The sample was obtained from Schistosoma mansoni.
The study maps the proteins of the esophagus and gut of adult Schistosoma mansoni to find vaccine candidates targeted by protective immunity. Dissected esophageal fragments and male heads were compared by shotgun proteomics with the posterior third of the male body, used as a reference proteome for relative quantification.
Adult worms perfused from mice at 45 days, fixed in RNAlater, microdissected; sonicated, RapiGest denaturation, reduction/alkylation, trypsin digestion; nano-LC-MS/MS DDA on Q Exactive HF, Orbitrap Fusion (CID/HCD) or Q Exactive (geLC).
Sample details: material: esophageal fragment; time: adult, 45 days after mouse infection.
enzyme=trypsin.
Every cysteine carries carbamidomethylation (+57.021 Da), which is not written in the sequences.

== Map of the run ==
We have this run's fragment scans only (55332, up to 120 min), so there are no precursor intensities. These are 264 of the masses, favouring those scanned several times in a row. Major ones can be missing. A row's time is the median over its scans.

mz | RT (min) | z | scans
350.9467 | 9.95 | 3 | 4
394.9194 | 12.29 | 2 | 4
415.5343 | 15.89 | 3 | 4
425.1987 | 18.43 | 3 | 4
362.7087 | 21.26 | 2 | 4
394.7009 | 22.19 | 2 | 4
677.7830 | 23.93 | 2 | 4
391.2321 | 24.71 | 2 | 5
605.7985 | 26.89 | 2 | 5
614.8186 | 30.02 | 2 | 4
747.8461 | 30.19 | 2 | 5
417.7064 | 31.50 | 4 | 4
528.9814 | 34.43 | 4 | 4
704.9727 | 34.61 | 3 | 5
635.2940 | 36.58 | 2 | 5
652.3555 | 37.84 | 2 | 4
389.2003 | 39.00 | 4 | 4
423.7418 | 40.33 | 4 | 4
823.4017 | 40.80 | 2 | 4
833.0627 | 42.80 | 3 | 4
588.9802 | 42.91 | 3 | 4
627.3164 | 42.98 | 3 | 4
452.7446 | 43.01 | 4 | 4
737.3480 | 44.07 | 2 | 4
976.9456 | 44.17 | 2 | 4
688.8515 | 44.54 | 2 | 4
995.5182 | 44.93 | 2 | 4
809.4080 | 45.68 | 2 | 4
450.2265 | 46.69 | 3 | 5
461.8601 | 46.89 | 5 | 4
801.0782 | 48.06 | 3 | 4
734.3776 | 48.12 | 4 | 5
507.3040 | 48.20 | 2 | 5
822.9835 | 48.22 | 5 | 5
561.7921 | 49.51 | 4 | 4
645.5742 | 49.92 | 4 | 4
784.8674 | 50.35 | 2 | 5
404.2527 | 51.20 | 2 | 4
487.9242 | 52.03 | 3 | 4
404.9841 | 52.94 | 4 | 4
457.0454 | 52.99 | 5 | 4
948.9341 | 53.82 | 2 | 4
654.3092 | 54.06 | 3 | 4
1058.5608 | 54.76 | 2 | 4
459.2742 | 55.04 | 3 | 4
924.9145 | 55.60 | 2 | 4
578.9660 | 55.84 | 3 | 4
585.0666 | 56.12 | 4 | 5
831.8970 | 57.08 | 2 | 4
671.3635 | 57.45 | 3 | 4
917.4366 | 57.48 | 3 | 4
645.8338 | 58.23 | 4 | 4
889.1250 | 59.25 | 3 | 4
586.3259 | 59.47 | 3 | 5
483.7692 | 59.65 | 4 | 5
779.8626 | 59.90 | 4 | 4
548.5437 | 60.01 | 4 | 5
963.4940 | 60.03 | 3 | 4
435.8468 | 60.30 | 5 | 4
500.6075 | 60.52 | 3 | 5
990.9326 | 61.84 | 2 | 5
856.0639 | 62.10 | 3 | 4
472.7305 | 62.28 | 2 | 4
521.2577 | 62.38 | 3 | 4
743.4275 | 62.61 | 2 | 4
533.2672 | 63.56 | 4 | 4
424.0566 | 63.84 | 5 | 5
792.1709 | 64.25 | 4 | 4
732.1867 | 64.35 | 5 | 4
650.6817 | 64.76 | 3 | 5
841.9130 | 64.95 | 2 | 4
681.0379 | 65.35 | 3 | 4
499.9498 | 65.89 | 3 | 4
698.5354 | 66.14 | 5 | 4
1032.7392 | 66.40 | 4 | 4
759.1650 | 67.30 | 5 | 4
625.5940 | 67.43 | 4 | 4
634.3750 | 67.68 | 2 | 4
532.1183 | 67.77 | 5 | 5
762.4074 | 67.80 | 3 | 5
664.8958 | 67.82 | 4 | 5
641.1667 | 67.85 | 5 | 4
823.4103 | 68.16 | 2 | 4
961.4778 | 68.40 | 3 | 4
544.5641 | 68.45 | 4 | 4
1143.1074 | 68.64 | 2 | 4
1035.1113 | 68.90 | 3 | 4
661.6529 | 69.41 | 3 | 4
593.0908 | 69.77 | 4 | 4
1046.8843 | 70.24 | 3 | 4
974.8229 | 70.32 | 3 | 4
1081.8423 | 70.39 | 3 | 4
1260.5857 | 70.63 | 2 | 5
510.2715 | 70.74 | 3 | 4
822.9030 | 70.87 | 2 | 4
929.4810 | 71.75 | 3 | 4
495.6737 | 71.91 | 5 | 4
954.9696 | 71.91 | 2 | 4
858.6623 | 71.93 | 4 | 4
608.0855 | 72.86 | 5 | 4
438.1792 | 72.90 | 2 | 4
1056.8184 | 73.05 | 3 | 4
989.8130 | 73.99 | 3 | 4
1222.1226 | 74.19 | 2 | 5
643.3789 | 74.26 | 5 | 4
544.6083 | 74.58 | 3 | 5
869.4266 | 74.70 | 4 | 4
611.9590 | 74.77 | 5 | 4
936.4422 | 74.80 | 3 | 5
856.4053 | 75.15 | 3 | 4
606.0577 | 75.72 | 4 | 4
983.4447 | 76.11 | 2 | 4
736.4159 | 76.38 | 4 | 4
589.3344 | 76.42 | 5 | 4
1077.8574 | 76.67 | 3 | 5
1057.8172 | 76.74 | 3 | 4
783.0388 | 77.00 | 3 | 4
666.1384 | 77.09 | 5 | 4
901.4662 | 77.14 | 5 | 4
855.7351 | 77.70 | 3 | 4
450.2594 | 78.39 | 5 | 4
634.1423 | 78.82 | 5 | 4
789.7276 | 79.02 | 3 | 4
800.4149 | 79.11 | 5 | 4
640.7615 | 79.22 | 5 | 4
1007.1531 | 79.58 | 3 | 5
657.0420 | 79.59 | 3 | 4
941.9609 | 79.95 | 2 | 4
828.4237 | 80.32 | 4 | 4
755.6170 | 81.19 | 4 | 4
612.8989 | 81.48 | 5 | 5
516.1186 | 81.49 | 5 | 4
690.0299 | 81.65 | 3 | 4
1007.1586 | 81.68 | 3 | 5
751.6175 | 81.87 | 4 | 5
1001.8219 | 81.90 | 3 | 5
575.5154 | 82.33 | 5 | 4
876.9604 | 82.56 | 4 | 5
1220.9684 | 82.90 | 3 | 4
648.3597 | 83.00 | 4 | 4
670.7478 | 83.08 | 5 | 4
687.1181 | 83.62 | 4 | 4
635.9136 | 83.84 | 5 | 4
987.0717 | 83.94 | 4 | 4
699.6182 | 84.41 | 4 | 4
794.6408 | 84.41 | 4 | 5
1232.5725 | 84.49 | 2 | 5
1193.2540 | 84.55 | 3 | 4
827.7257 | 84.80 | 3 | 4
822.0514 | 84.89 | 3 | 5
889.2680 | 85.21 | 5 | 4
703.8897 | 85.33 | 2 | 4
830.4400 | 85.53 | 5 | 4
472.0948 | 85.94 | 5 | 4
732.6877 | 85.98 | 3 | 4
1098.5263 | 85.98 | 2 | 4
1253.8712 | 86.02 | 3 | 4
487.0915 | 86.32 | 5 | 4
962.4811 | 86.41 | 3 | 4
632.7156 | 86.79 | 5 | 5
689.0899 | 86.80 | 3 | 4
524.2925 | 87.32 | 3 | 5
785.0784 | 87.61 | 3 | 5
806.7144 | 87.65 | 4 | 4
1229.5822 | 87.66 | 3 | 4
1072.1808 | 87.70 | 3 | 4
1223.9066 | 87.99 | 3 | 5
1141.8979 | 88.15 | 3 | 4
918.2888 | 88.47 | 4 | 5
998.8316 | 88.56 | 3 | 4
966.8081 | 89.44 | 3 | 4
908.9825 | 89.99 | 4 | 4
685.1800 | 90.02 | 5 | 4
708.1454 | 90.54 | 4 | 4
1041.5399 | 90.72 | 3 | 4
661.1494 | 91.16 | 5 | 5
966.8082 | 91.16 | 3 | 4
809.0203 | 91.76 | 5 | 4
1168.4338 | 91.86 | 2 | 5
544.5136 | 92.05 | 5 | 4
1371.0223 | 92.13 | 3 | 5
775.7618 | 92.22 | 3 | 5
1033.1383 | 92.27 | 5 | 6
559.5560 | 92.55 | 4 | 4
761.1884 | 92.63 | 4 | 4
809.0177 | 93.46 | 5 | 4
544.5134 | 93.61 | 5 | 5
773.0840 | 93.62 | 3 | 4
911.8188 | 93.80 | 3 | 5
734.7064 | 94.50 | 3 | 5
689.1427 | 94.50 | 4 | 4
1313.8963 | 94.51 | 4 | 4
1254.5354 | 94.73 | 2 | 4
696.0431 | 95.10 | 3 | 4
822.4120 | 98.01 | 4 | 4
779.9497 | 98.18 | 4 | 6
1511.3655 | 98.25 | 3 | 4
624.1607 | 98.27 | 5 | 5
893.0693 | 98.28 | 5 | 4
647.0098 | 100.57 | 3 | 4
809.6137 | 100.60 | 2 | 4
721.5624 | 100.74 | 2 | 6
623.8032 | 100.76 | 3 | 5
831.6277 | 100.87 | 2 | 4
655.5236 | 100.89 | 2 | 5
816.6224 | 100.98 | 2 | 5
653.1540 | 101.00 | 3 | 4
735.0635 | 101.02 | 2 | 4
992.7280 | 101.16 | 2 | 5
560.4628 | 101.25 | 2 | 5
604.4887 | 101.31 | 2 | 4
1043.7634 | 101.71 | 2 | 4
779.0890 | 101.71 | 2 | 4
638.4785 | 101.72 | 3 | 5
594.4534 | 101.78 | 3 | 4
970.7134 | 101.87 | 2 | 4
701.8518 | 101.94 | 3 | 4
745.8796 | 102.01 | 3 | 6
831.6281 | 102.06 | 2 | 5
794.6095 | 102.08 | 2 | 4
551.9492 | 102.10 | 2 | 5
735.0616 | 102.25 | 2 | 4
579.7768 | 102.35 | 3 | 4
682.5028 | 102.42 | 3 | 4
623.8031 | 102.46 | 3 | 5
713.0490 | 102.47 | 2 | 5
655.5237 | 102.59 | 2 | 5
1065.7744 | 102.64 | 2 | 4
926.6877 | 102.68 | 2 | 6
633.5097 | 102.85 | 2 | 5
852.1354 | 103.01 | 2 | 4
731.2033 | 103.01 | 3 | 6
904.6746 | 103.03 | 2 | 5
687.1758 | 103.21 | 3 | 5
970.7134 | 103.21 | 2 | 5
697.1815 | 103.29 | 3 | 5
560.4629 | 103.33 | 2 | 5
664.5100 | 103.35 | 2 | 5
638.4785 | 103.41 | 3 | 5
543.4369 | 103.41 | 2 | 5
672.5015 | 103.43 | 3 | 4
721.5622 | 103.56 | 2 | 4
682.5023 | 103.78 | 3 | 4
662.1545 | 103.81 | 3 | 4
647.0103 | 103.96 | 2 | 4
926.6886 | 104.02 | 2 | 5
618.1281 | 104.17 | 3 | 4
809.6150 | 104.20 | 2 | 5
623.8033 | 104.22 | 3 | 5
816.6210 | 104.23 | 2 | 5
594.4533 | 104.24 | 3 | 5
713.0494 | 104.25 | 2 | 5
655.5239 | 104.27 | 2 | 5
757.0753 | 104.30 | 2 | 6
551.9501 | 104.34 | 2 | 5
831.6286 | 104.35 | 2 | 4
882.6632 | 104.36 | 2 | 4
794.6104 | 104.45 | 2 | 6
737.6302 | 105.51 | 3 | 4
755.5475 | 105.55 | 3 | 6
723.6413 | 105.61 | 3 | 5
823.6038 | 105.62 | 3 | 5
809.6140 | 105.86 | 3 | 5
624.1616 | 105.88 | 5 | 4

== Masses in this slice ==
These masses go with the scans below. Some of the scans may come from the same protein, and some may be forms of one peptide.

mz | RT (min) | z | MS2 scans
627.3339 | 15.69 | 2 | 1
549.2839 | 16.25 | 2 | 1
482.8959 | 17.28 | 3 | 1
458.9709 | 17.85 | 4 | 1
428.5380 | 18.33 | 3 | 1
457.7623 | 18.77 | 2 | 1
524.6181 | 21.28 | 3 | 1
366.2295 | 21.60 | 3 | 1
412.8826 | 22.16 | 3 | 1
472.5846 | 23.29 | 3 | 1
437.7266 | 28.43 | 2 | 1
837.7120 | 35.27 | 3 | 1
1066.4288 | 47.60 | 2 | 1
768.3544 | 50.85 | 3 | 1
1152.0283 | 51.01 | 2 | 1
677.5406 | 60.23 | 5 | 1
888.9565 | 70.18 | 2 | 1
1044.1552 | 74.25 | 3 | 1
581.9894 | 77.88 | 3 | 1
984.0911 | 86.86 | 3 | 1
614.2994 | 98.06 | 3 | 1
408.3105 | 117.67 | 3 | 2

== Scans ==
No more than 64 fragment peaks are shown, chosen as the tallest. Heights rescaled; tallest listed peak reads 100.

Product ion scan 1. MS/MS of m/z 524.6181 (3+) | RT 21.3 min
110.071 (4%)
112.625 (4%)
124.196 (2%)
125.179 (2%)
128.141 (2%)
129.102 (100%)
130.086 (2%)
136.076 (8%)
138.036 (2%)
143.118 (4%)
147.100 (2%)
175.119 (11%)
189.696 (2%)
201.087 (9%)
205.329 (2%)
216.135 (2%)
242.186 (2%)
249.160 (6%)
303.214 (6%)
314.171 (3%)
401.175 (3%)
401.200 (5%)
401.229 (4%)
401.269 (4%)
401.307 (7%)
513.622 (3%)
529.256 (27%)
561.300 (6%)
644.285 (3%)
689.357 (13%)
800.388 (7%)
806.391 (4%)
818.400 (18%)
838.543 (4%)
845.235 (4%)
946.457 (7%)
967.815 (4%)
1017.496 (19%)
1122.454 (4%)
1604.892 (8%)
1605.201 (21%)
Best match: LKAEIAQEQEEKR
Estimated confidence: 0.98
Source protein: Ubx6(Yeast)-related (G4VBJ2)
Peak labels:
175.119  y1
242.186  b2
303.214  y2
314.171  int. AEI
561.300  y4
689.357  y5
800.388  y6-H2O
818.400  y6
946.457  y7
1017.496  y8

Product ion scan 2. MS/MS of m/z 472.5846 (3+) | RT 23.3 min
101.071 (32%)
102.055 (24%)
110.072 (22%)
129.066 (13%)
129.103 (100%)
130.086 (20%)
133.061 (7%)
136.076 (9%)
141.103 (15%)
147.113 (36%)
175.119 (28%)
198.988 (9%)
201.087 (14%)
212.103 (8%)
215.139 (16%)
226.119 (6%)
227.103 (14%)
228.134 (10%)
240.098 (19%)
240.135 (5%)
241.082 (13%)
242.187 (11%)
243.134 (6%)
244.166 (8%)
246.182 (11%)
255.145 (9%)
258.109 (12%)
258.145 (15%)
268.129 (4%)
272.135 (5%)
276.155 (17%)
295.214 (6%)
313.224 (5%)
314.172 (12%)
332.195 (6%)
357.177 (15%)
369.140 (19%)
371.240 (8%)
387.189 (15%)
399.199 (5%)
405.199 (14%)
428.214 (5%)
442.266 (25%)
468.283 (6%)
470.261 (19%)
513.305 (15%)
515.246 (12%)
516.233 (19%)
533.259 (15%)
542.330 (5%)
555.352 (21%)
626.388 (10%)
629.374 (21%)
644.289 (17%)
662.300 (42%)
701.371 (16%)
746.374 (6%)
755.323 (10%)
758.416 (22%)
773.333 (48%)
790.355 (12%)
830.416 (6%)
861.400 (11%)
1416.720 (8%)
Against scan 1, this peptide measures about 156.10 Da lighter. Recurring here: that scan's b2. Shifted by that mass: that scan's y2 to 147.113 (y1 here), y4 to 405.199 (y3 here), y5 to 533.259 (y4 here), y6 to 662.300 (y5 here), y7 to 790.355 (y6 here).
Best match: LKAEIAQEQEEK
Estimated confidence: 0.99
Source protein: Ubx6(Yeast)-related (G4VBJ2)
Peak labels:
101.071  Imm-Q
102.055  Imm-E
129.103  y1-H2O
130.086  y1-NH3
147.113  y1
242.187  b2
258.145  y2-H2O
276.155  y2
295.214  b3-H2O
313.224  b3
314.172  int. AEI
387.189  y3-H2O
405.199  y3
442.266  b4
515.246  y4-H2O
516.233  y4-NH3
533.259  y4
555.352  b5
626.388  b6
644.289  y5-H2O
662.300  y5
773.333  y6-NH3
790.355  y6
861.400  y7

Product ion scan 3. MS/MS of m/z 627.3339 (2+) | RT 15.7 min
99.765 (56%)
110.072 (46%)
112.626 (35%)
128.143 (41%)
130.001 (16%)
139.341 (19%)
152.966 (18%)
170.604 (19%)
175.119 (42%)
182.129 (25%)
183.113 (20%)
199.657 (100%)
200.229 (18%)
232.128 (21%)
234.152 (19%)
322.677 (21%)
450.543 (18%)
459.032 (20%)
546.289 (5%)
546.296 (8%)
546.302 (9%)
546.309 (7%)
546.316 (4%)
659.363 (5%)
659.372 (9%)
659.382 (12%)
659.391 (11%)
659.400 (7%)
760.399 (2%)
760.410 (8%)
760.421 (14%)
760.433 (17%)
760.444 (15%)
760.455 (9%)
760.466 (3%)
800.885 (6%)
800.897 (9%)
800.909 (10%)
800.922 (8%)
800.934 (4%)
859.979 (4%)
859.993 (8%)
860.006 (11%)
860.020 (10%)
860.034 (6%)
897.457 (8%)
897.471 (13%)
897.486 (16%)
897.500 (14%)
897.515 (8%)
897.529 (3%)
Best match: QVEHTLNEKR
Estimated confidence: 0.99
Source protein: cAMP-dependent protein kinase (C7DPD5)
Peak labels:
110.072  Imm-H
175.119  y1
546.302  y4
659.382  y5
760.433  y6
897.486  y7

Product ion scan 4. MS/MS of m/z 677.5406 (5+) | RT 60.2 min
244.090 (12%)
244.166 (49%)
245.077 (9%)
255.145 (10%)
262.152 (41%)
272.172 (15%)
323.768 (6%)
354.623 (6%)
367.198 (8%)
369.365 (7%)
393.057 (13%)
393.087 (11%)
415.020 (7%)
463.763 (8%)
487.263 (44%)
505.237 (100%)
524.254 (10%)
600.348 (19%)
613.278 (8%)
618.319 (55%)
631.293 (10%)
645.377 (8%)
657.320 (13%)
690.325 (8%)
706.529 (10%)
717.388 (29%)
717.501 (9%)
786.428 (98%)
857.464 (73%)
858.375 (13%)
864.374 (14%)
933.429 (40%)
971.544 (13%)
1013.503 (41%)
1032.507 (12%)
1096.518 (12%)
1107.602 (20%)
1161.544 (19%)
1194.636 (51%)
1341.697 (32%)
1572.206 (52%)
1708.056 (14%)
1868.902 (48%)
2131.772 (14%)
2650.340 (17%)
Best match: IDEFKNEGVEVVGVSTDSHFSHLAWINTPR
Estimated confidence: 0.90
Source protein: Thioredoxin peroxidase (G4LXH7)
Peak labels:
245.077  int. DE
255.145  y2-NH3
272.172  y2
487.263  y4
505.237  b4
600.348  y5
786.428  y6
857.464  y7
933.429  b8
1032.507  b9
1107.602  y9
1161.544  b10
1194.636  y10
1341.697  y11
1868.902  y16

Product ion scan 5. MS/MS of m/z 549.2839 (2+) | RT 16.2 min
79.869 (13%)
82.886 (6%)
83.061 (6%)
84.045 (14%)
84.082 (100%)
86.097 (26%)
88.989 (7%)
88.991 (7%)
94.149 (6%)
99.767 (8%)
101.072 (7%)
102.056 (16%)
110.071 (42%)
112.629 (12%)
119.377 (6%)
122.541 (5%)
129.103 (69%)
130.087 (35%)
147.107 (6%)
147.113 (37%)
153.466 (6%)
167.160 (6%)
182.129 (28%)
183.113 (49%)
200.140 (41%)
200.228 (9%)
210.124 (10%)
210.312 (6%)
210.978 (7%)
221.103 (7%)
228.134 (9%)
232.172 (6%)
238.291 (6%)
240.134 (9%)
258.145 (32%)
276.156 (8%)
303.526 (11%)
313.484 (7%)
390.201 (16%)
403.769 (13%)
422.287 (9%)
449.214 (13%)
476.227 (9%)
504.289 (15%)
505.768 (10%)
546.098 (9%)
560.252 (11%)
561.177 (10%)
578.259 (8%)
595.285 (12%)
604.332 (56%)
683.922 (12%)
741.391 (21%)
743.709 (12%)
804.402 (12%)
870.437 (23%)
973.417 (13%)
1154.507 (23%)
Compared with scan 3, the neutral mass is about 156.10 Da lighter. Shifted by that mass: scan 3's y4 to 390.201 (y3 here), y6 to 604.332 (y5 here), y7 to 741.391 (y6 here).
Best match: QVEHTLNEK
Estimated confidence: 0.99
Source protein: cAMP-dependent protein kinase (C7DPD5)
Peak labels:
84.045  Imm-E-H2O
84.082  Imm-K-NH3
86.097  Imm-L/I
101.072  a1
102.056  Imm-E
110.071  Imm-H
129.103  y1-H2O
130.087  y1-NH3
147.113  y1
200.140  a2
210.124  b2-H2O
228.134  b2
258.145  y2-H2O
276.156  y2
390.201  y3
476.227  b8++
578.259  b5-NH3
595.285  b5
604.332  y5
741.391  y6
804.402  b7-H2O
870.437  y7

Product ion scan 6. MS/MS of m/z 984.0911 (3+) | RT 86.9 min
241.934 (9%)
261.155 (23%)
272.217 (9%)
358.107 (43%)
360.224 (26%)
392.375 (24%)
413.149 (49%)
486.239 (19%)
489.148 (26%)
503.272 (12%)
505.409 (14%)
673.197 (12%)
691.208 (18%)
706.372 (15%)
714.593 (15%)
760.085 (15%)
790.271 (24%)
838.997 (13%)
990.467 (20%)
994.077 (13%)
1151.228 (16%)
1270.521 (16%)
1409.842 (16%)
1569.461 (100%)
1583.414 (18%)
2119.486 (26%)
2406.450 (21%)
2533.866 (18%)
Best match: [Gln->pyro-Glu]-QDMMSDVIDDAIGDQDDIEDSEAVVNK
Estimated confidence: 0.90
Source protein: Snf7-like protein (Bc-2) (Putative breast adenocarcinoma marker) (A0A5K4FDX5)
Peak labels:
261.155  y2
358.107  b3
360.224  y3
489.148  b4
673.197  b6-H2O
691.208  b6
790.271  b7
990.467  y9

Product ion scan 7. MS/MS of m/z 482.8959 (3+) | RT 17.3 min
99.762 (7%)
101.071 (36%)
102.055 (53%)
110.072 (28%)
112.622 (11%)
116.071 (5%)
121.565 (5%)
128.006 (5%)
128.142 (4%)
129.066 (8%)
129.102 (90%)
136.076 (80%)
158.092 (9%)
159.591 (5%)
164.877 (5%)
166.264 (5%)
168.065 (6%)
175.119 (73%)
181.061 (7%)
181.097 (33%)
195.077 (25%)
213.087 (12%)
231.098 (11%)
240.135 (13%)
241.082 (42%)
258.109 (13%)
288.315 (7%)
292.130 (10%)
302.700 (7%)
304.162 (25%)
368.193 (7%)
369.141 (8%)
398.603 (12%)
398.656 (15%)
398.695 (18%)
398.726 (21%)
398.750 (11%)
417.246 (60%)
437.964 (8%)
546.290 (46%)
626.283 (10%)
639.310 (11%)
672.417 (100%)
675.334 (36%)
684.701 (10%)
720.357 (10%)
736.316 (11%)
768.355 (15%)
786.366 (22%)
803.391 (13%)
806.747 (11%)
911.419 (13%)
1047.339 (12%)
Best match: EEQEKQEEIER
Estimated confidence: 0.99
Source protein: Ubx6(Yeast)-related (G4VBJ2)
Peak labels:
101.071  Imm-Q
102.055  a1
158.092  y1-NH3
175.119  y1
231.098  a2
241.082  b2-H2O
304.162  y2
369.141  b3-H2O
417.246  y3
546.290  y4
626.283  b5-H2O
675.334  y5
786.366  y6-NH3
803.391  y6

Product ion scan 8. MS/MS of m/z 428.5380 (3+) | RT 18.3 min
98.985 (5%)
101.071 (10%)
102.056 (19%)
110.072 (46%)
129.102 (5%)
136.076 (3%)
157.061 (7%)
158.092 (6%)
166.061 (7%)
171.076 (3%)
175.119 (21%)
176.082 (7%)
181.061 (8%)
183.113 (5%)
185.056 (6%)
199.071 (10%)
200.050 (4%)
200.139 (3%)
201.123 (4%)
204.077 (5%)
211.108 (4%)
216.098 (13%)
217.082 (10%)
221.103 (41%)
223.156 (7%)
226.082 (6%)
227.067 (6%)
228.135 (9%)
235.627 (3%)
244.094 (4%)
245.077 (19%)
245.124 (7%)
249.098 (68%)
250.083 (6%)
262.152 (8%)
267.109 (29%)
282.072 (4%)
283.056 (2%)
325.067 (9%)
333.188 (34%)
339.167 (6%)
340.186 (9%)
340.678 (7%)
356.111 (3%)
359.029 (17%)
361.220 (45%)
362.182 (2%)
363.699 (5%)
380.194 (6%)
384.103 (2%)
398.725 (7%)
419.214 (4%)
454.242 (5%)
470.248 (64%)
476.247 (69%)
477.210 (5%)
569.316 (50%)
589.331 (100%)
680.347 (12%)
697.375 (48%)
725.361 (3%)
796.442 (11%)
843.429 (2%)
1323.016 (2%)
Best match: NEDEVQVHSAR
Estimated confidence: 0.95
Source protein: Ubx6(Yeast)-related (G4VBJ2)
Peak labels:
101.071  Imm-Q
102.056  Imm-E
110.072  Imm-H
158.092  y1-NH3
175.119  y1
216.098  a2
226.082  b2-H2O
227.067  b2-NH3
235.627  y4++
244.094  b2
333.188  y3
340.186  y6-H2O++
340.678  y6-NH3++
398.725  y7++
454.242  y8-H2O++
470.248  y4
569.316  y5
680.347  y6-NH3
697.375  y6
796.442  y7

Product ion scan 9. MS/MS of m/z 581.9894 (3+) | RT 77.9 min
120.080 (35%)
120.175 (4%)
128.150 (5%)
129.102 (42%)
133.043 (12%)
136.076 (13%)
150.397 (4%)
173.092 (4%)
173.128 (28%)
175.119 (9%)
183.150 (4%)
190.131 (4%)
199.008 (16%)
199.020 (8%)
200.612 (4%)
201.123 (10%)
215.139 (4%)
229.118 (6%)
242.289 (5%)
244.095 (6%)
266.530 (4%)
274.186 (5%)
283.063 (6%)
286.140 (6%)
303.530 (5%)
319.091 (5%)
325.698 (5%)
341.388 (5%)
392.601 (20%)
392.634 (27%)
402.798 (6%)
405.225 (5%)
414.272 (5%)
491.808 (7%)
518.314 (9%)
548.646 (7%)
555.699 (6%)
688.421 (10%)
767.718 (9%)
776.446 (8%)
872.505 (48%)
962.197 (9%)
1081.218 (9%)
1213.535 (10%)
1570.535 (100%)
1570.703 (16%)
Best match: SLLDLGLCPSAVIMVR
Estimated confidence: 0.90
Source protein: Ubx6(Yeast)-related (G4VBJ2)
Peak labels:
133.043  Imm-C(cam)
173.128  a2
175.119  y1
201.123  b2
274.186  y2
286.140  int. DLG
405.225  y3
518.314  y4
688.421  y6
872.505  y8

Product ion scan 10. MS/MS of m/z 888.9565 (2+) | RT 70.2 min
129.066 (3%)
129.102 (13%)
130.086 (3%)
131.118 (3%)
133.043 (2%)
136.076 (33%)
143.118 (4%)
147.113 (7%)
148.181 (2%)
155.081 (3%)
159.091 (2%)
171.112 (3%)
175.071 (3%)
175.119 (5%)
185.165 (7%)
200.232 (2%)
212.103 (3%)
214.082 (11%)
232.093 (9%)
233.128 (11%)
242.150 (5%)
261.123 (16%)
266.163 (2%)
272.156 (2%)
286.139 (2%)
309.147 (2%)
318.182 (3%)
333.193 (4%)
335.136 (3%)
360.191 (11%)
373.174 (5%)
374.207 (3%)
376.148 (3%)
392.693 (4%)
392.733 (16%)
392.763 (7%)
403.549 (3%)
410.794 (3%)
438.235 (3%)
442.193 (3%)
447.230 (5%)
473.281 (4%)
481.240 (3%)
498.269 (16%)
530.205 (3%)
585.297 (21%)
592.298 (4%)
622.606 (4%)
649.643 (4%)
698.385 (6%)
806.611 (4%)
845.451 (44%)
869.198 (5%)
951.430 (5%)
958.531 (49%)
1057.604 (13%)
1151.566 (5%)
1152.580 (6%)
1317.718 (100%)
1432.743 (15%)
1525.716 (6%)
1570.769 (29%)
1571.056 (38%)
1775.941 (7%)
Best match: SSGLDPYVIFISPPER
Estimated confidence: 0.90
Source protein: Cell polarity protein (A0A3Q0KRM4)
Peak labels:
136.076  Imm-Y
143.118  int. GL-CO
171.112  int. GL
175.071  b2
175.119  y1
214.082  b3-H2O
232.093  b3
233.128  int. PY-CO
261.123  int. PY
286.139  int. GLD
360.191  int. PYV
373.174  int. SGLD
376.148  int. DPY
442.193  b5-H2O
481.240  y4-NH3
498.269  y4
585.297  y5
698.385  y6
845.451  y7
958.531  y8
1057.604  y9
1317.718  y11
1432.743  y12

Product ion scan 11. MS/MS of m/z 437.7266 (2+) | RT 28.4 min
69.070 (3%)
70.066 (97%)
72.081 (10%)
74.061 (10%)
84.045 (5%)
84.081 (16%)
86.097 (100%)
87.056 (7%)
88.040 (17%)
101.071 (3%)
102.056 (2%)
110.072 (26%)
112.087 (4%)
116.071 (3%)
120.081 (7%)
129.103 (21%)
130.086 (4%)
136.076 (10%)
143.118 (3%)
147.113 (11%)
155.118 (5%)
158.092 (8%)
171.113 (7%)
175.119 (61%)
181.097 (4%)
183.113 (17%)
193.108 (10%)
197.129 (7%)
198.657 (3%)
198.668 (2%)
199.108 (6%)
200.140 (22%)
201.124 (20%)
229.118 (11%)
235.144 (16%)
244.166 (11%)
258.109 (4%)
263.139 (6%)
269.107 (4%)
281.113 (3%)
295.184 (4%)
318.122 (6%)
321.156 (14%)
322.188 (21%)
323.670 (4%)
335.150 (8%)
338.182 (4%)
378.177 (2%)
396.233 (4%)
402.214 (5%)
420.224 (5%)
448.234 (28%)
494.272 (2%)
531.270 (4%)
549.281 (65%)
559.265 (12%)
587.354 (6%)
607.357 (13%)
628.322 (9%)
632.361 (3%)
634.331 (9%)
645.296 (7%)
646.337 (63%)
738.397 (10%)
Best match: IDPTICR
Estimated confidence: 0.99
Source protein: Ubx6(Yeast)-related (G4VBJ2)
Peak labels:
70.066  Imm-P
74.061  Imm-T
86.097  Imm-L/I
88.040  Imm-D
112.087  Imm-R-NH3
158.092  y1-NH3
171.113  int. PT-CO
175.119  y1
181.097  int. PT-H2O
199.108  int. PT
201.124  a2
229.118  b2
318.122  y2-NH3
323.670  y5++
335.150  y2
448.234  y3
531.270  y4-H2O
549.281  y4
628.322  y5-H2O
646.337  y5

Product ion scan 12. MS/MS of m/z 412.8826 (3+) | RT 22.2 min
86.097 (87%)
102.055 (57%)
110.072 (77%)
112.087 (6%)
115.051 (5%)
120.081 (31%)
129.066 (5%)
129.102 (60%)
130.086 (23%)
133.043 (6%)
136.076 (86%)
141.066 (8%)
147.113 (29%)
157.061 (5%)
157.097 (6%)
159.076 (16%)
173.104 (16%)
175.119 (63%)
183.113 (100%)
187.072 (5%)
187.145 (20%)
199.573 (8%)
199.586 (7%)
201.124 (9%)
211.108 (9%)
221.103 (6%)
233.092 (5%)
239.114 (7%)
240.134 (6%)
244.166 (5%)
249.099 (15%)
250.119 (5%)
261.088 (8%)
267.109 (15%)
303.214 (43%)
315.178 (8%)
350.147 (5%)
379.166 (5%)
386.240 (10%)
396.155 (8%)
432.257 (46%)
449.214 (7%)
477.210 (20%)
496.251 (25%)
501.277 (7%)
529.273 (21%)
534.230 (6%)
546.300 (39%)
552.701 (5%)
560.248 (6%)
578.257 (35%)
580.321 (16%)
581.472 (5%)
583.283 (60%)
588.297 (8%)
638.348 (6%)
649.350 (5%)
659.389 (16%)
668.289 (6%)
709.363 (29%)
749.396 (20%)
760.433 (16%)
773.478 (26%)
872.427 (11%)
Relative to scan 3, this peptide measures about 17.03 Da lighter. The peaks in common include that scan's y1, y4, y5 and y6.
Best match: [Gln->pyro-Glu]-QVEHTLNEKR
Estimated confidence: 0.99
Source protein: cAMP-dependent protein kinase (C7DPD5)
Peak labels:
86.097  Imm-L/I
102.055  Imm-E
110.072  Imm-H
112.087  Imm-R-NH3
175.119  y1
183.113  a2
211.108  b2
221.103  int. HT-H2O
239.114  int. HT
249.099  int. EH-H2O
267.109  int. EH
303.214  y2
432.257  y3
449.214  a4
477.210  b4
529.273  y4-NH3
546.300  y4
560.248  b5-H2O
578.257  b5
659.389  y5
760.433  y6

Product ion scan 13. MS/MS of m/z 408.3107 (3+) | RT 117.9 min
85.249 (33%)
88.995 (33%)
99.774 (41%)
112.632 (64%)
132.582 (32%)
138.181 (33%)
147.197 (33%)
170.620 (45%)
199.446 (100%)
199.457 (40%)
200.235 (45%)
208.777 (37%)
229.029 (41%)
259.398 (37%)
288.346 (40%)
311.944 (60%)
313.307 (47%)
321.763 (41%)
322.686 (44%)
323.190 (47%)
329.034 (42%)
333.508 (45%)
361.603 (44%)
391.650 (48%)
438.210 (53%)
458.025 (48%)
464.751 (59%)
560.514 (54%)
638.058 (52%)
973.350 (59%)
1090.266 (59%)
Best match: unknown

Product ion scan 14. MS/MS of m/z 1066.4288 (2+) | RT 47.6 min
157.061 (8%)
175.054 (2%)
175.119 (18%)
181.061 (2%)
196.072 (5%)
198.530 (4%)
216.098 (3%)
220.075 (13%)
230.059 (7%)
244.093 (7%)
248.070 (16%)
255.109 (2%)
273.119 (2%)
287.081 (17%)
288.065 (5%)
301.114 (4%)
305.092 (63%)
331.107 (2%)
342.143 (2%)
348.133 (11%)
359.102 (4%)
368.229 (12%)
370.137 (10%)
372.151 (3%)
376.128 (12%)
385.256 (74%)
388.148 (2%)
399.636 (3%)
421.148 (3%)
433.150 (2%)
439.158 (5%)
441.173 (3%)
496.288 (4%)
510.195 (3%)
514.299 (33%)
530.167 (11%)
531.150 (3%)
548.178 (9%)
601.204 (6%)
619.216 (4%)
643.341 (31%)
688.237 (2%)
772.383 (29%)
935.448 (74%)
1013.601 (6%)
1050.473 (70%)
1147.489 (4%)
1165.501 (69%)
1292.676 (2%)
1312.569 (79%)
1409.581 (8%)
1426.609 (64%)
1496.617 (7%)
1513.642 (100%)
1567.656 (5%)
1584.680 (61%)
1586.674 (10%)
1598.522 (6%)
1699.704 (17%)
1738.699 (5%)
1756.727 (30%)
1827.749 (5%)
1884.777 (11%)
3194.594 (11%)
Best match: CSGAGDASNFDDYEEEPLR
Estimated confidence: 0.99
Source protein: cAMP-dependent protein kinase (C7DPD5)
Peak labels:
175.119  y1
216.098  int. SGA
220.075  a2
230.059  b2-H2O
244.093  int. AGD
248.070  b2
255.109  int. ASN-H2O
273.119  int. ASN
287.081  b3-H2O
301.114  int. GAGD
305.092  b3
348.133  a4
368.229  y3-NH3
376.128  b4
385.256  y3
388.148  int. DASN
433.150  b5
496.288  y4-H2O
514.299  y4
530.167  b6-H2O
548.178  b6
601.204  b7-H2O
619.216  b7
643.341  y5
688.237  b8-H2O
772.383  y6
935.448  y7
1050.473  y8
1147.489  y9-H2O
1165.501  y9
1312.569  y10
1409.581  y11-NH3
1426.609  y11
1496.617  y12-NH3
1513.642  y12
1567.656  y13-NH3
1584.680  y13
1699.704  y14
1756.727  y15
1884.777  y17

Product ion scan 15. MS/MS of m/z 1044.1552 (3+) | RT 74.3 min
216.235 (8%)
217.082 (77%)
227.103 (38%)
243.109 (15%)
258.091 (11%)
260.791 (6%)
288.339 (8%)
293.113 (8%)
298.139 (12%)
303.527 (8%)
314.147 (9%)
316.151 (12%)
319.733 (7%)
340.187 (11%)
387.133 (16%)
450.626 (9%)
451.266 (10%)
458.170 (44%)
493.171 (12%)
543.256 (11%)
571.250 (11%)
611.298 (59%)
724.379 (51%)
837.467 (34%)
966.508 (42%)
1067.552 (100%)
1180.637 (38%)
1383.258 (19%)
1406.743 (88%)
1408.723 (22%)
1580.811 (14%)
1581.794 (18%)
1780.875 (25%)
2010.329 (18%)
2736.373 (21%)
Best match: SEVNQAFEDDSKAESSPELTELLCYLR
Estimated confidence: 0.90
Source protein: Cell polarity protein (A0A3Q0KRM4)
Peak labels:
217.082  b2
227.103  int. PE
243.109  int. NQ
298.139  b3-H2O
314.147  int. NQA
316.151  b3
340.187  int. PEL
451.266  y3
611.298  y4
724.379  y5
837.467  y6
966.508  y7
1067.552  y8
1180.637  y9
1406.743  y11
1580.811  y13
1780.875  y15

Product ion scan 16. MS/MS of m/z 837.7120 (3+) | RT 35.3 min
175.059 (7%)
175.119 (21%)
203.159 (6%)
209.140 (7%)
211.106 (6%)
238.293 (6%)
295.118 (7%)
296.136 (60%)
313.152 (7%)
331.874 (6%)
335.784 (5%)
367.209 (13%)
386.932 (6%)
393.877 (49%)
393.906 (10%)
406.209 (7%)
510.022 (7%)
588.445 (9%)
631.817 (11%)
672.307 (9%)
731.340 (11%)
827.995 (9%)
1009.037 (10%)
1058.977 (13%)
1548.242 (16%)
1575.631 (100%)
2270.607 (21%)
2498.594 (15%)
Best match: TGHVNYSQCSDAVSSLTEDERR
Estimated confidence: 0.60
Source protein: Ubx6(Yeast)-related (G4VBJ2), if the peptide is right
Peak labels:
175.119  y1
296.136  b3
631.817  y11++
672.307  b6
1058.977  y18++
1575.631  b15-H2O

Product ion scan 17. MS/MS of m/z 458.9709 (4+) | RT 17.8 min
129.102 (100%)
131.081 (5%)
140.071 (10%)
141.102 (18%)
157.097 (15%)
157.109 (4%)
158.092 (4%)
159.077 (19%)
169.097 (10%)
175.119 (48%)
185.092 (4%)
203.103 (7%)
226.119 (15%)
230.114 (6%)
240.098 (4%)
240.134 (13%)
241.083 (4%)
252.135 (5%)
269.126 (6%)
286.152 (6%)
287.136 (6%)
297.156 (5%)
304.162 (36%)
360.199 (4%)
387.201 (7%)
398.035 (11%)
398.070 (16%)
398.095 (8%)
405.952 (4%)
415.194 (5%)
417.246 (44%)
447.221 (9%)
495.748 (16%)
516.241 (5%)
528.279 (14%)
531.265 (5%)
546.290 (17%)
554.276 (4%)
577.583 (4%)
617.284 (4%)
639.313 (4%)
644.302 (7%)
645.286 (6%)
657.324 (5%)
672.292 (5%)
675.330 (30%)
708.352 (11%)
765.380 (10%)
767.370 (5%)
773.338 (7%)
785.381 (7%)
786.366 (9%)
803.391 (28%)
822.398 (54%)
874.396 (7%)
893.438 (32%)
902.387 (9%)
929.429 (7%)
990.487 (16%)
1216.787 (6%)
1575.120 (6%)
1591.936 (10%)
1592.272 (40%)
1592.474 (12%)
Against scan 7, this peptide measures about 386.19 Da heavier. Shared peaks include scan 7's y1, y2, y3, y4, y5 and y6.
Best match: TEREEQEKQEEIER
Estimated confidence: 0.99
Source protein: Ubx6(Yeast)-related (G4VBJ2)
Peak labels:
157.109  y1-H2O
158.092  y1-NH3
175.119  y1
203.103  a2
286.152  y2-H2O
287.136  y2-NH3
304.162  y2
387.201  b3
415.194  int. ERE
417.246  y3
516.241  b4
528.279  y4-H2O
546.290  y4
644.302  b10++
645.286  b5
657.324  y5-H2O
675.330  y5
773.338  b6
785.381  y6-H2O
786.366  y6-NH3
803.391  y6
874.396  a7
902.387  b7

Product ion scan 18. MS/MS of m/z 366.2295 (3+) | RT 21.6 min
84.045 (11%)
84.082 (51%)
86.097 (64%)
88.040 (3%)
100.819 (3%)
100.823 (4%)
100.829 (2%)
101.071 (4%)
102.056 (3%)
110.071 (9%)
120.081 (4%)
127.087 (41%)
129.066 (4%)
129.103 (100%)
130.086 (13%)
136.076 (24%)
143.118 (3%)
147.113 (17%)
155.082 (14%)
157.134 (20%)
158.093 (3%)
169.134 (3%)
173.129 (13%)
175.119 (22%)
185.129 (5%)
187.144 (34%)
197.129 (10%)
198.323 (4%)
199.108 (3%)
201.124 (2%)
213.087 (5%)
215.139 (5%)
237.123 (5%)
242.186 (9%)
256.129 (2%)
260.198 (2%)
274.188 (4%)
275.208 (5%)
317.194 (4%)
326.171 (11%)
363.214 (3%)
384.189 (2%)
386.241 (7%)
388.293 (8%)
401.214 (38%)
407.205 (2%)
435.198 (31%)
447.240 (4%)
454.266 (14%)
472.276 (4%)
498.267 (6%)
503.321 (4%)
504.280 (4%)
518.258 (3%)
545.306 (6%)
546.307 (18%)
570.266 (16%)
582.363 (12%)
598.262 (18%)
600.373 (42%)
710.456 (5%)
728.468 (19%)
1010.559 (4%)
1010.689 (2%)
Best match: GPTIKPDLKK
Estimated confidence: 0.99
Source protein: Thioredoxin peroxidase (G4LXH7)
Peak labels:
84.082  Imm-K-NH3
86.097  Imm-L/I
88.040  Imm-D
127.087  a2
129.103  y1-H2O
130.086  y1-NH3
147.113  y1
155.082  b2
256.129  b3
275.208  y2
326.171  int. PDL
388.293  y3
454.266  int. IKPD
503.321  y4
582.363  y5-H2O
600.373  y5
710.456  y6-H2O
728.468  y6
Further peaks fit a co-eluting peptide: YRDYPPER/3 at m/z 365.85, with y1 175.119, y3 401.214, b3 435.198, y4 498.267, b4 598.262

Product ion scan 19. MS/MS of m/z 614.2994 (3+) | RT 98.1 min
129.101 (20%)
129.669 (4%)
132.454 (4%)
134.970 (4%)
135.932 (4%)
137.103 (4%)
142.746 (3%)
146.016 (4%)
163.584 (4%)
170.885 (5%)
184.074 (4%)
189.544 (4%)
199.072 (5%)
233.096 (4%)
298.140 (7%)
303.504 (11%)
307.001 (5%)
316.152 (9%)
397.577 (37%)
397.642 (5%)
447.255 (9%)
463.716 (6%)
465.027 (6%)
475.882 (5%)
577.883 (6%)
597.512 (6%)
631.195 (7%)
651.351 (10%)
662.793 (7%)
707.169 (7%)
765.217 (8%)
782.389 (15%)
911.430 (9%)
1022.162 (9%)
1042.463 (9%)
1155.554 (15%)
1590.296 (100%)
Best match: [Acetyl]-SSVLEQLMEMGFTQAK
Estimated confidence: 0.90
Source protein: Ubx6(Yeast)-related (G4VBJ2)
Peak labels:
129.101  y1-H2O
199.072  b2-H2O
298.140  b3-H2O
316.152  b3
447.255  y4
651.351  y6
782.389  y7
911.430  y8
1042.463  y9
1155.554  y10

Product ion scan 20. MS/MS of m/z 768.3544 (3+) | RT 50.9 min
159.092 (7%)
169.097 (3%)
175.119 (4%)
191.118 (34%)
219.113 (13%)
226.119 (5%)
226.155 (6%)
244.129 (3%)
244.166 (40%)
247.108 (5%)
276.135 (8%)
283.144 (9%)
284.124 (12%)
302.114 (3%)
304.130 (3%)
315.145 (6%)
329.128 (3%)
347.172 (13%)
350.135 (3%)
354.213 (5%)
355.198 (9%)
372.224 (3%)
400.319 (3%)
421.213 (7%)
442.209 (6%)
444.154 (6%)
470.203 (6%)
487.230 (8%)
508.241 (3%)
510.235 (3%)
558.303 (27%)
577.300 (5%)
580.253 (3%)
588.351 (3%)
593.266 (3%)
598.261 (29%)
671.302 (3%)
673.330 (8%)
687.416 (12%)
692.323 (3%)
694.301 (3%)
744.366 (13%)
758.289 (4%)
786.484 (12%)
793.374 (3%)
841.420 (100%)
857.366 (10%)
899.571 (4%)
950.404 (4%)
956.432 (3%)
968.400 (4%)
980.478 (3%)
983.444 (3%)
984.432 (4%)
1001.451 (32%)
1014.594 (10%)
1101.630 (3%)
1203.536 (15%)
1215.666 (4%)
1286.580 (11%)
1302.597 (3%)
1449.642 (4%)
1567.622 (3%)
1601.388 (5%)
Best match: AFQYTDKYGEVCPADWQPK
Estimated confidence: 0.99
Source protein: Thioredoxin peroxidase (G4LXH7)
Peak labels:
159.092  Imm-W
169.097  int. PA
191.118  a2
219.113  b2
226.119  int. QP
226.155  y2-H2O
244.129  int. DK
244.166  y2
276.135  int. FQ
284.124  int. PAD
302.114  int. DW
315.145  int. WQ
329.128  int. CPA
347.172  b3
350.135  int. YGE
354.213  y3-H2O
355.198  y3-NH3
372.224  y3
421.213  y7++
444.154  int. CPAD
470.203  int. PADW
508.241  int. YTDK
510.235  b4
558.303  y4
593.266  b5-H2O
598.261  int. PADWQ
673.330  y5
744.366  y6
841.420  y7
983.444  y8-H2O
984.432  y8-NH3
1001.451  y8
1203.536  b10
1286.580  y11
1302.597  b11
1449.642  y12

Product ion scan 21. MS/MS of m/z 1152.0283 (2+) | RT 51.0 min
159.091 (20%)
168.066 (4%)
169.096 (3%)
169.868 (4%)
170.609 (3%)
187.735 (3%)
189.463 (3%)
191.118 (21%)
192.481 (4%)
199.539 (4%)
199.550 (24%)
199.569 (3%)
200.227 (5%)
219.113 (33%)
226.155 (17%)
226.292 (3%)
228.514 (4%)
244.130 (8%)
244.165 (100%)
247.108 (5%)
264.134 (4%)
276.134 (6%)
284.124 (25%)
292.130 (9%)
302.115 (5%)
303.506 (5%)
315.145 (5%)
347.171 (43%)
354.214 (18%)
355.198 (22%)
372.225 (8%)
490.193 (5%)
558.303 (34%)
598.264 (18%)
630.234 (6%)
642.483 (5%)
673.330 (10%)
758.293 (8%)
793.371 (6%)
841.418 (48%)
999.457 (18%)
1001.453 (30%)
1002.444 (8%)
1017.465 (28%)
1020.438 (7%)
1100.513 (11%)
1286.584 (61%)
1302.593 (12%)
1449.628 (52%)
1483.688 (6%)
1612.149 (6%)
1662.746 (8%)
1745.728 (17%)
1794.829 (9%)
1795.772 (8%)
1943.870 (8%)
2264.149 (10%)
The same neutral mass as scan 20, in a different charge state and at about the same time. Shared peaks include scan 20's y2, y3, y4, y5, y7, y8, y11 and y12.
Best match: AFQYTDKYGEVCPADWQPK
Estimated confidence: 0.99
Source protein: Thioredoxin peroxidase (G4LXH7)
Peak labels:
159.091  Imm-W
169.096  int. PA
191.118  a2
219.113  b2
226.155  y2-H2O
244.130  int. DK
244.165  y2
264.134  int. QY-CO
276.134  int. FQ
284.124  int. PAD
292.130  int. QY
302.115  int. DW
315.145  int. WQ
347.171  b3
354.214  y3-H2O
355.198  y3-NH3
372.225  y3
558.303  y4
598.264  int. PADWQ
673.330  y5
841.418  y7
999.457  b8-H2O
1001.453  y8
1017.465  b8
1100.513  y9
1286.584  y11
1302.593  b11
1449.628  y12
1745.728  b15

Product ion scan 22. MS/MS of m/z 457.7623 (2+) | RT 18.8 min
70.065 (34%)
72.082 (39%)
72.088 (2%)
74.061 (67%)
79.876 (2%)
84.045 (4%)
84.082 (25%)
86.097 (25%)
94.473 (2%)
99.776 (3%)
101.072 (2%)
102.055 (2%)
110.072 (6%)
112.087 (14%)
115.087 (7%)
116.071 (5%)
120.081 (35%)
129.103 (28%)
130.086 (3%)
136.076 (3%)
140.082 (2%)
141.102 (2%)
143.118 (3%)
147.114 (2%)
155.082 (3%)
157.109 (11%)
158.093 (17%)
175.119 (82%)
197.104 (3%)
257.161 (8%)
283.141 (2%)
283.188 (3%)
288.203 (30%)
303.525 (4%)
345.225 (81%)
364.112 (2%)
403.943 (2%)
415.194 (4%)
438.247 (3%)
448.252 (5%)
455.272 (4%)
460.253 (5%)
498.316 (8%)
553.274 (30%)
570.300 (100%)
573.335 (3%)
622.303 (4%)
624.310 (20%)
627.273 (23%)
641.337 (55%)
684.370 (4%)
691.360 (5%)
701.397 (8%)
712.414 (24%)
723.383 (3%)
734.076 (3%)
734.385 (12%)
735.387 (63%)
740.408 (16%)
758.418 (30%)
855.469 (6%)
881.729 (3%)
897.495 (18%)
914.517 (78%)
Best match: RGQIDAVR
Estimated confidence: 0.99
Source protein: Snf7-like protein (Bc-2) (Putative breast adenocarcinoma marker) (A0A5K4FDX5)
Peak labels:
72.082  Imm-V
84.045  Imm-Q-NH3
86.097  Imm-L/I
101.072  Imm-Q
112.087  Imm-R-NH3
157.109  y1-H2O
158.093  y1-NH3
175.119  y1
197.104  b2-NH3
257.161  y2-NH3
345.225  y3
438.247  b4-NH3
455.272  b4
460.253  y4
553.274  b5-NH3
570.300  b5
573.335  y5
624.310  b6-NH3
641.337  b6
684.370  y6-NH3
701.397  y6
712.414  a7
723.383  b7-NH3
740.408  b7
758.418  y7
914.517  precursor

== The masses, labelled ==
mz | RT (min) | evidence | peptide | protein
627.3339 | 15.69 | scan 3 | QVEHTLNEKR | cAMP-dependent protein kinase (C7DPD5)
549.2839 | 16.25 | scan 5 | QVEHTLNEK | cAMP-dependent protein kinase (C7DPD5)
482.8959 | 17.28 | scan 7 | EEQEKQEEIER | Ubx6(Yeast)-related (G4VBJ2)
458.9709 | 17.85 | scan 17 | TEREEQEKQEEIER | Ubx6(Yeast)-related (G4VBJ2)
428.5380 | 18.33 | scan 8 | NEDEVQVHSAR | Ubx6(Yeast)-related (G4VBJ2)
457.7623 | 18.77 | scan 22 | RGQIDAVR | Snf7-like protein (Bc-2) (Putative breast adenocarcinoma marker) (A0A5K4FDX5)
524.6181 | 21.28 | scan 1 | LKAEIAQEQEEKR | Ubx6(Yeast)-related (G4VBJ2)
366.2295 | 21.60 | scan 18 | GPTIKPDLKK | Thioredoxin peroxidase (G4LXH7)
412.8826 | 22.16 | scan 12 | [Gln->pyro-Glu]-QVEHTLNEKR | cAMP-dependent protein kinase (C7DPD5)
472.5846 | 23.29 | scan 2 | LKAEIAQEQEEK | Ubx6(Yeast)-related (G4VBJ2)
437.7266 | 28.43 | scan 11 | IDPTICR | Ubx6(Yeast)-related (G4VBJ2)
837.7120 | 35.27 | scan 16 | TGHVNYSQCSDAVSSLTEDERR (uncertain) | Ubx6(Yeast)-related (G4VBJ2), if the peptide is right
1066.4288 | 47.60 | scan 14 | CSGAGDASNFDDYEEEPLR | cAMP-dependent protein kinase (C7DPD5)
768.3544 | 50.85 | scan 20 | AFQYTDKYGEVCPADWQPK | Thioredoxin peroxidase (G4LXH7)
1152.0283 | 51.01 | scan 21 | AFQYTDKYGEVCPADWQPK | Thioredoxin peroxidase (G4LXH7)
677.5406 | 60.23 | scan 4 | IDEFKNEGVEVVGVSTDSHFSHLAWINTPR | Thioredoxin peroxidase (G4LXH7)
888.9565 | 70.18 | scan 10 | SSGLDPYVIFISPPER | Cell polarity protein (A0A3Q0KRM4)
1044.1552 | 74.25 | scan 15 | SEVNQAFEDDSKAESSPELTELLCYLR | Cell polarity protein (A0A3Q0KRM4)
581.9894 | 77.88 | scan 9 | SLLDLGLCPSAVIMVR | Ubx6(Yeast)-related (G4VBJ2)
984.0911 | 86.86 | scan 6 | [Gln->pyro-Glu]-QDMMSDVIDDAIGDQDDIEDSEAVVNK | Snf7-like protein (Bc-2) (Putative breast adenocarcinoma marker) (A0A5K4FDX5)
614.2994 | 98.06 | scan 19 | [Acetyl]-SSVLEQLMEMGFTQAK | Ubx6(Yeast)-related (G4VBJ2)
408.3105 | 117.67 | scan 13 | unknown | -

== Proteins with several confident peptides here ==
- Scans 1, 2, 7, 8, 9, 11, 17 and 19: 8 peptides of Ubx6(Yeast)-related (G4VBJ2). These scans cover residues 2-17, 76-86, 123-136, 180-192, 217-223 and 286-301 of its 305 residues. Scan 16 may belong here too.
- Scans 3, 5, 12 and 14: 3 peptides of cAMP-dependent protein kinase (C7DPD5). These scans cover residues 84-93 and 318-336 of its 350 residues.
- Scans 4, 18, 20 and 21: 3 peptides of Thioredoxin peroxidase (G4LXH7). These scans cover residues 83-112 and 182-210 of its 219 residues.
- Scans 6 and 22: 2 peptides of Snf7-like protein (Bc-2) (Putative breast adenocarcinoma marker) (A0A5K4FDX5). These scans cover residues 53-60 and 140-166 of its 237 residues.
- Scans 10 and 15: 2 peptides of Cell polarity protein (A0A3Q0KRM4). These scans cover residues 61-87 and 801-816 of its 894 residues.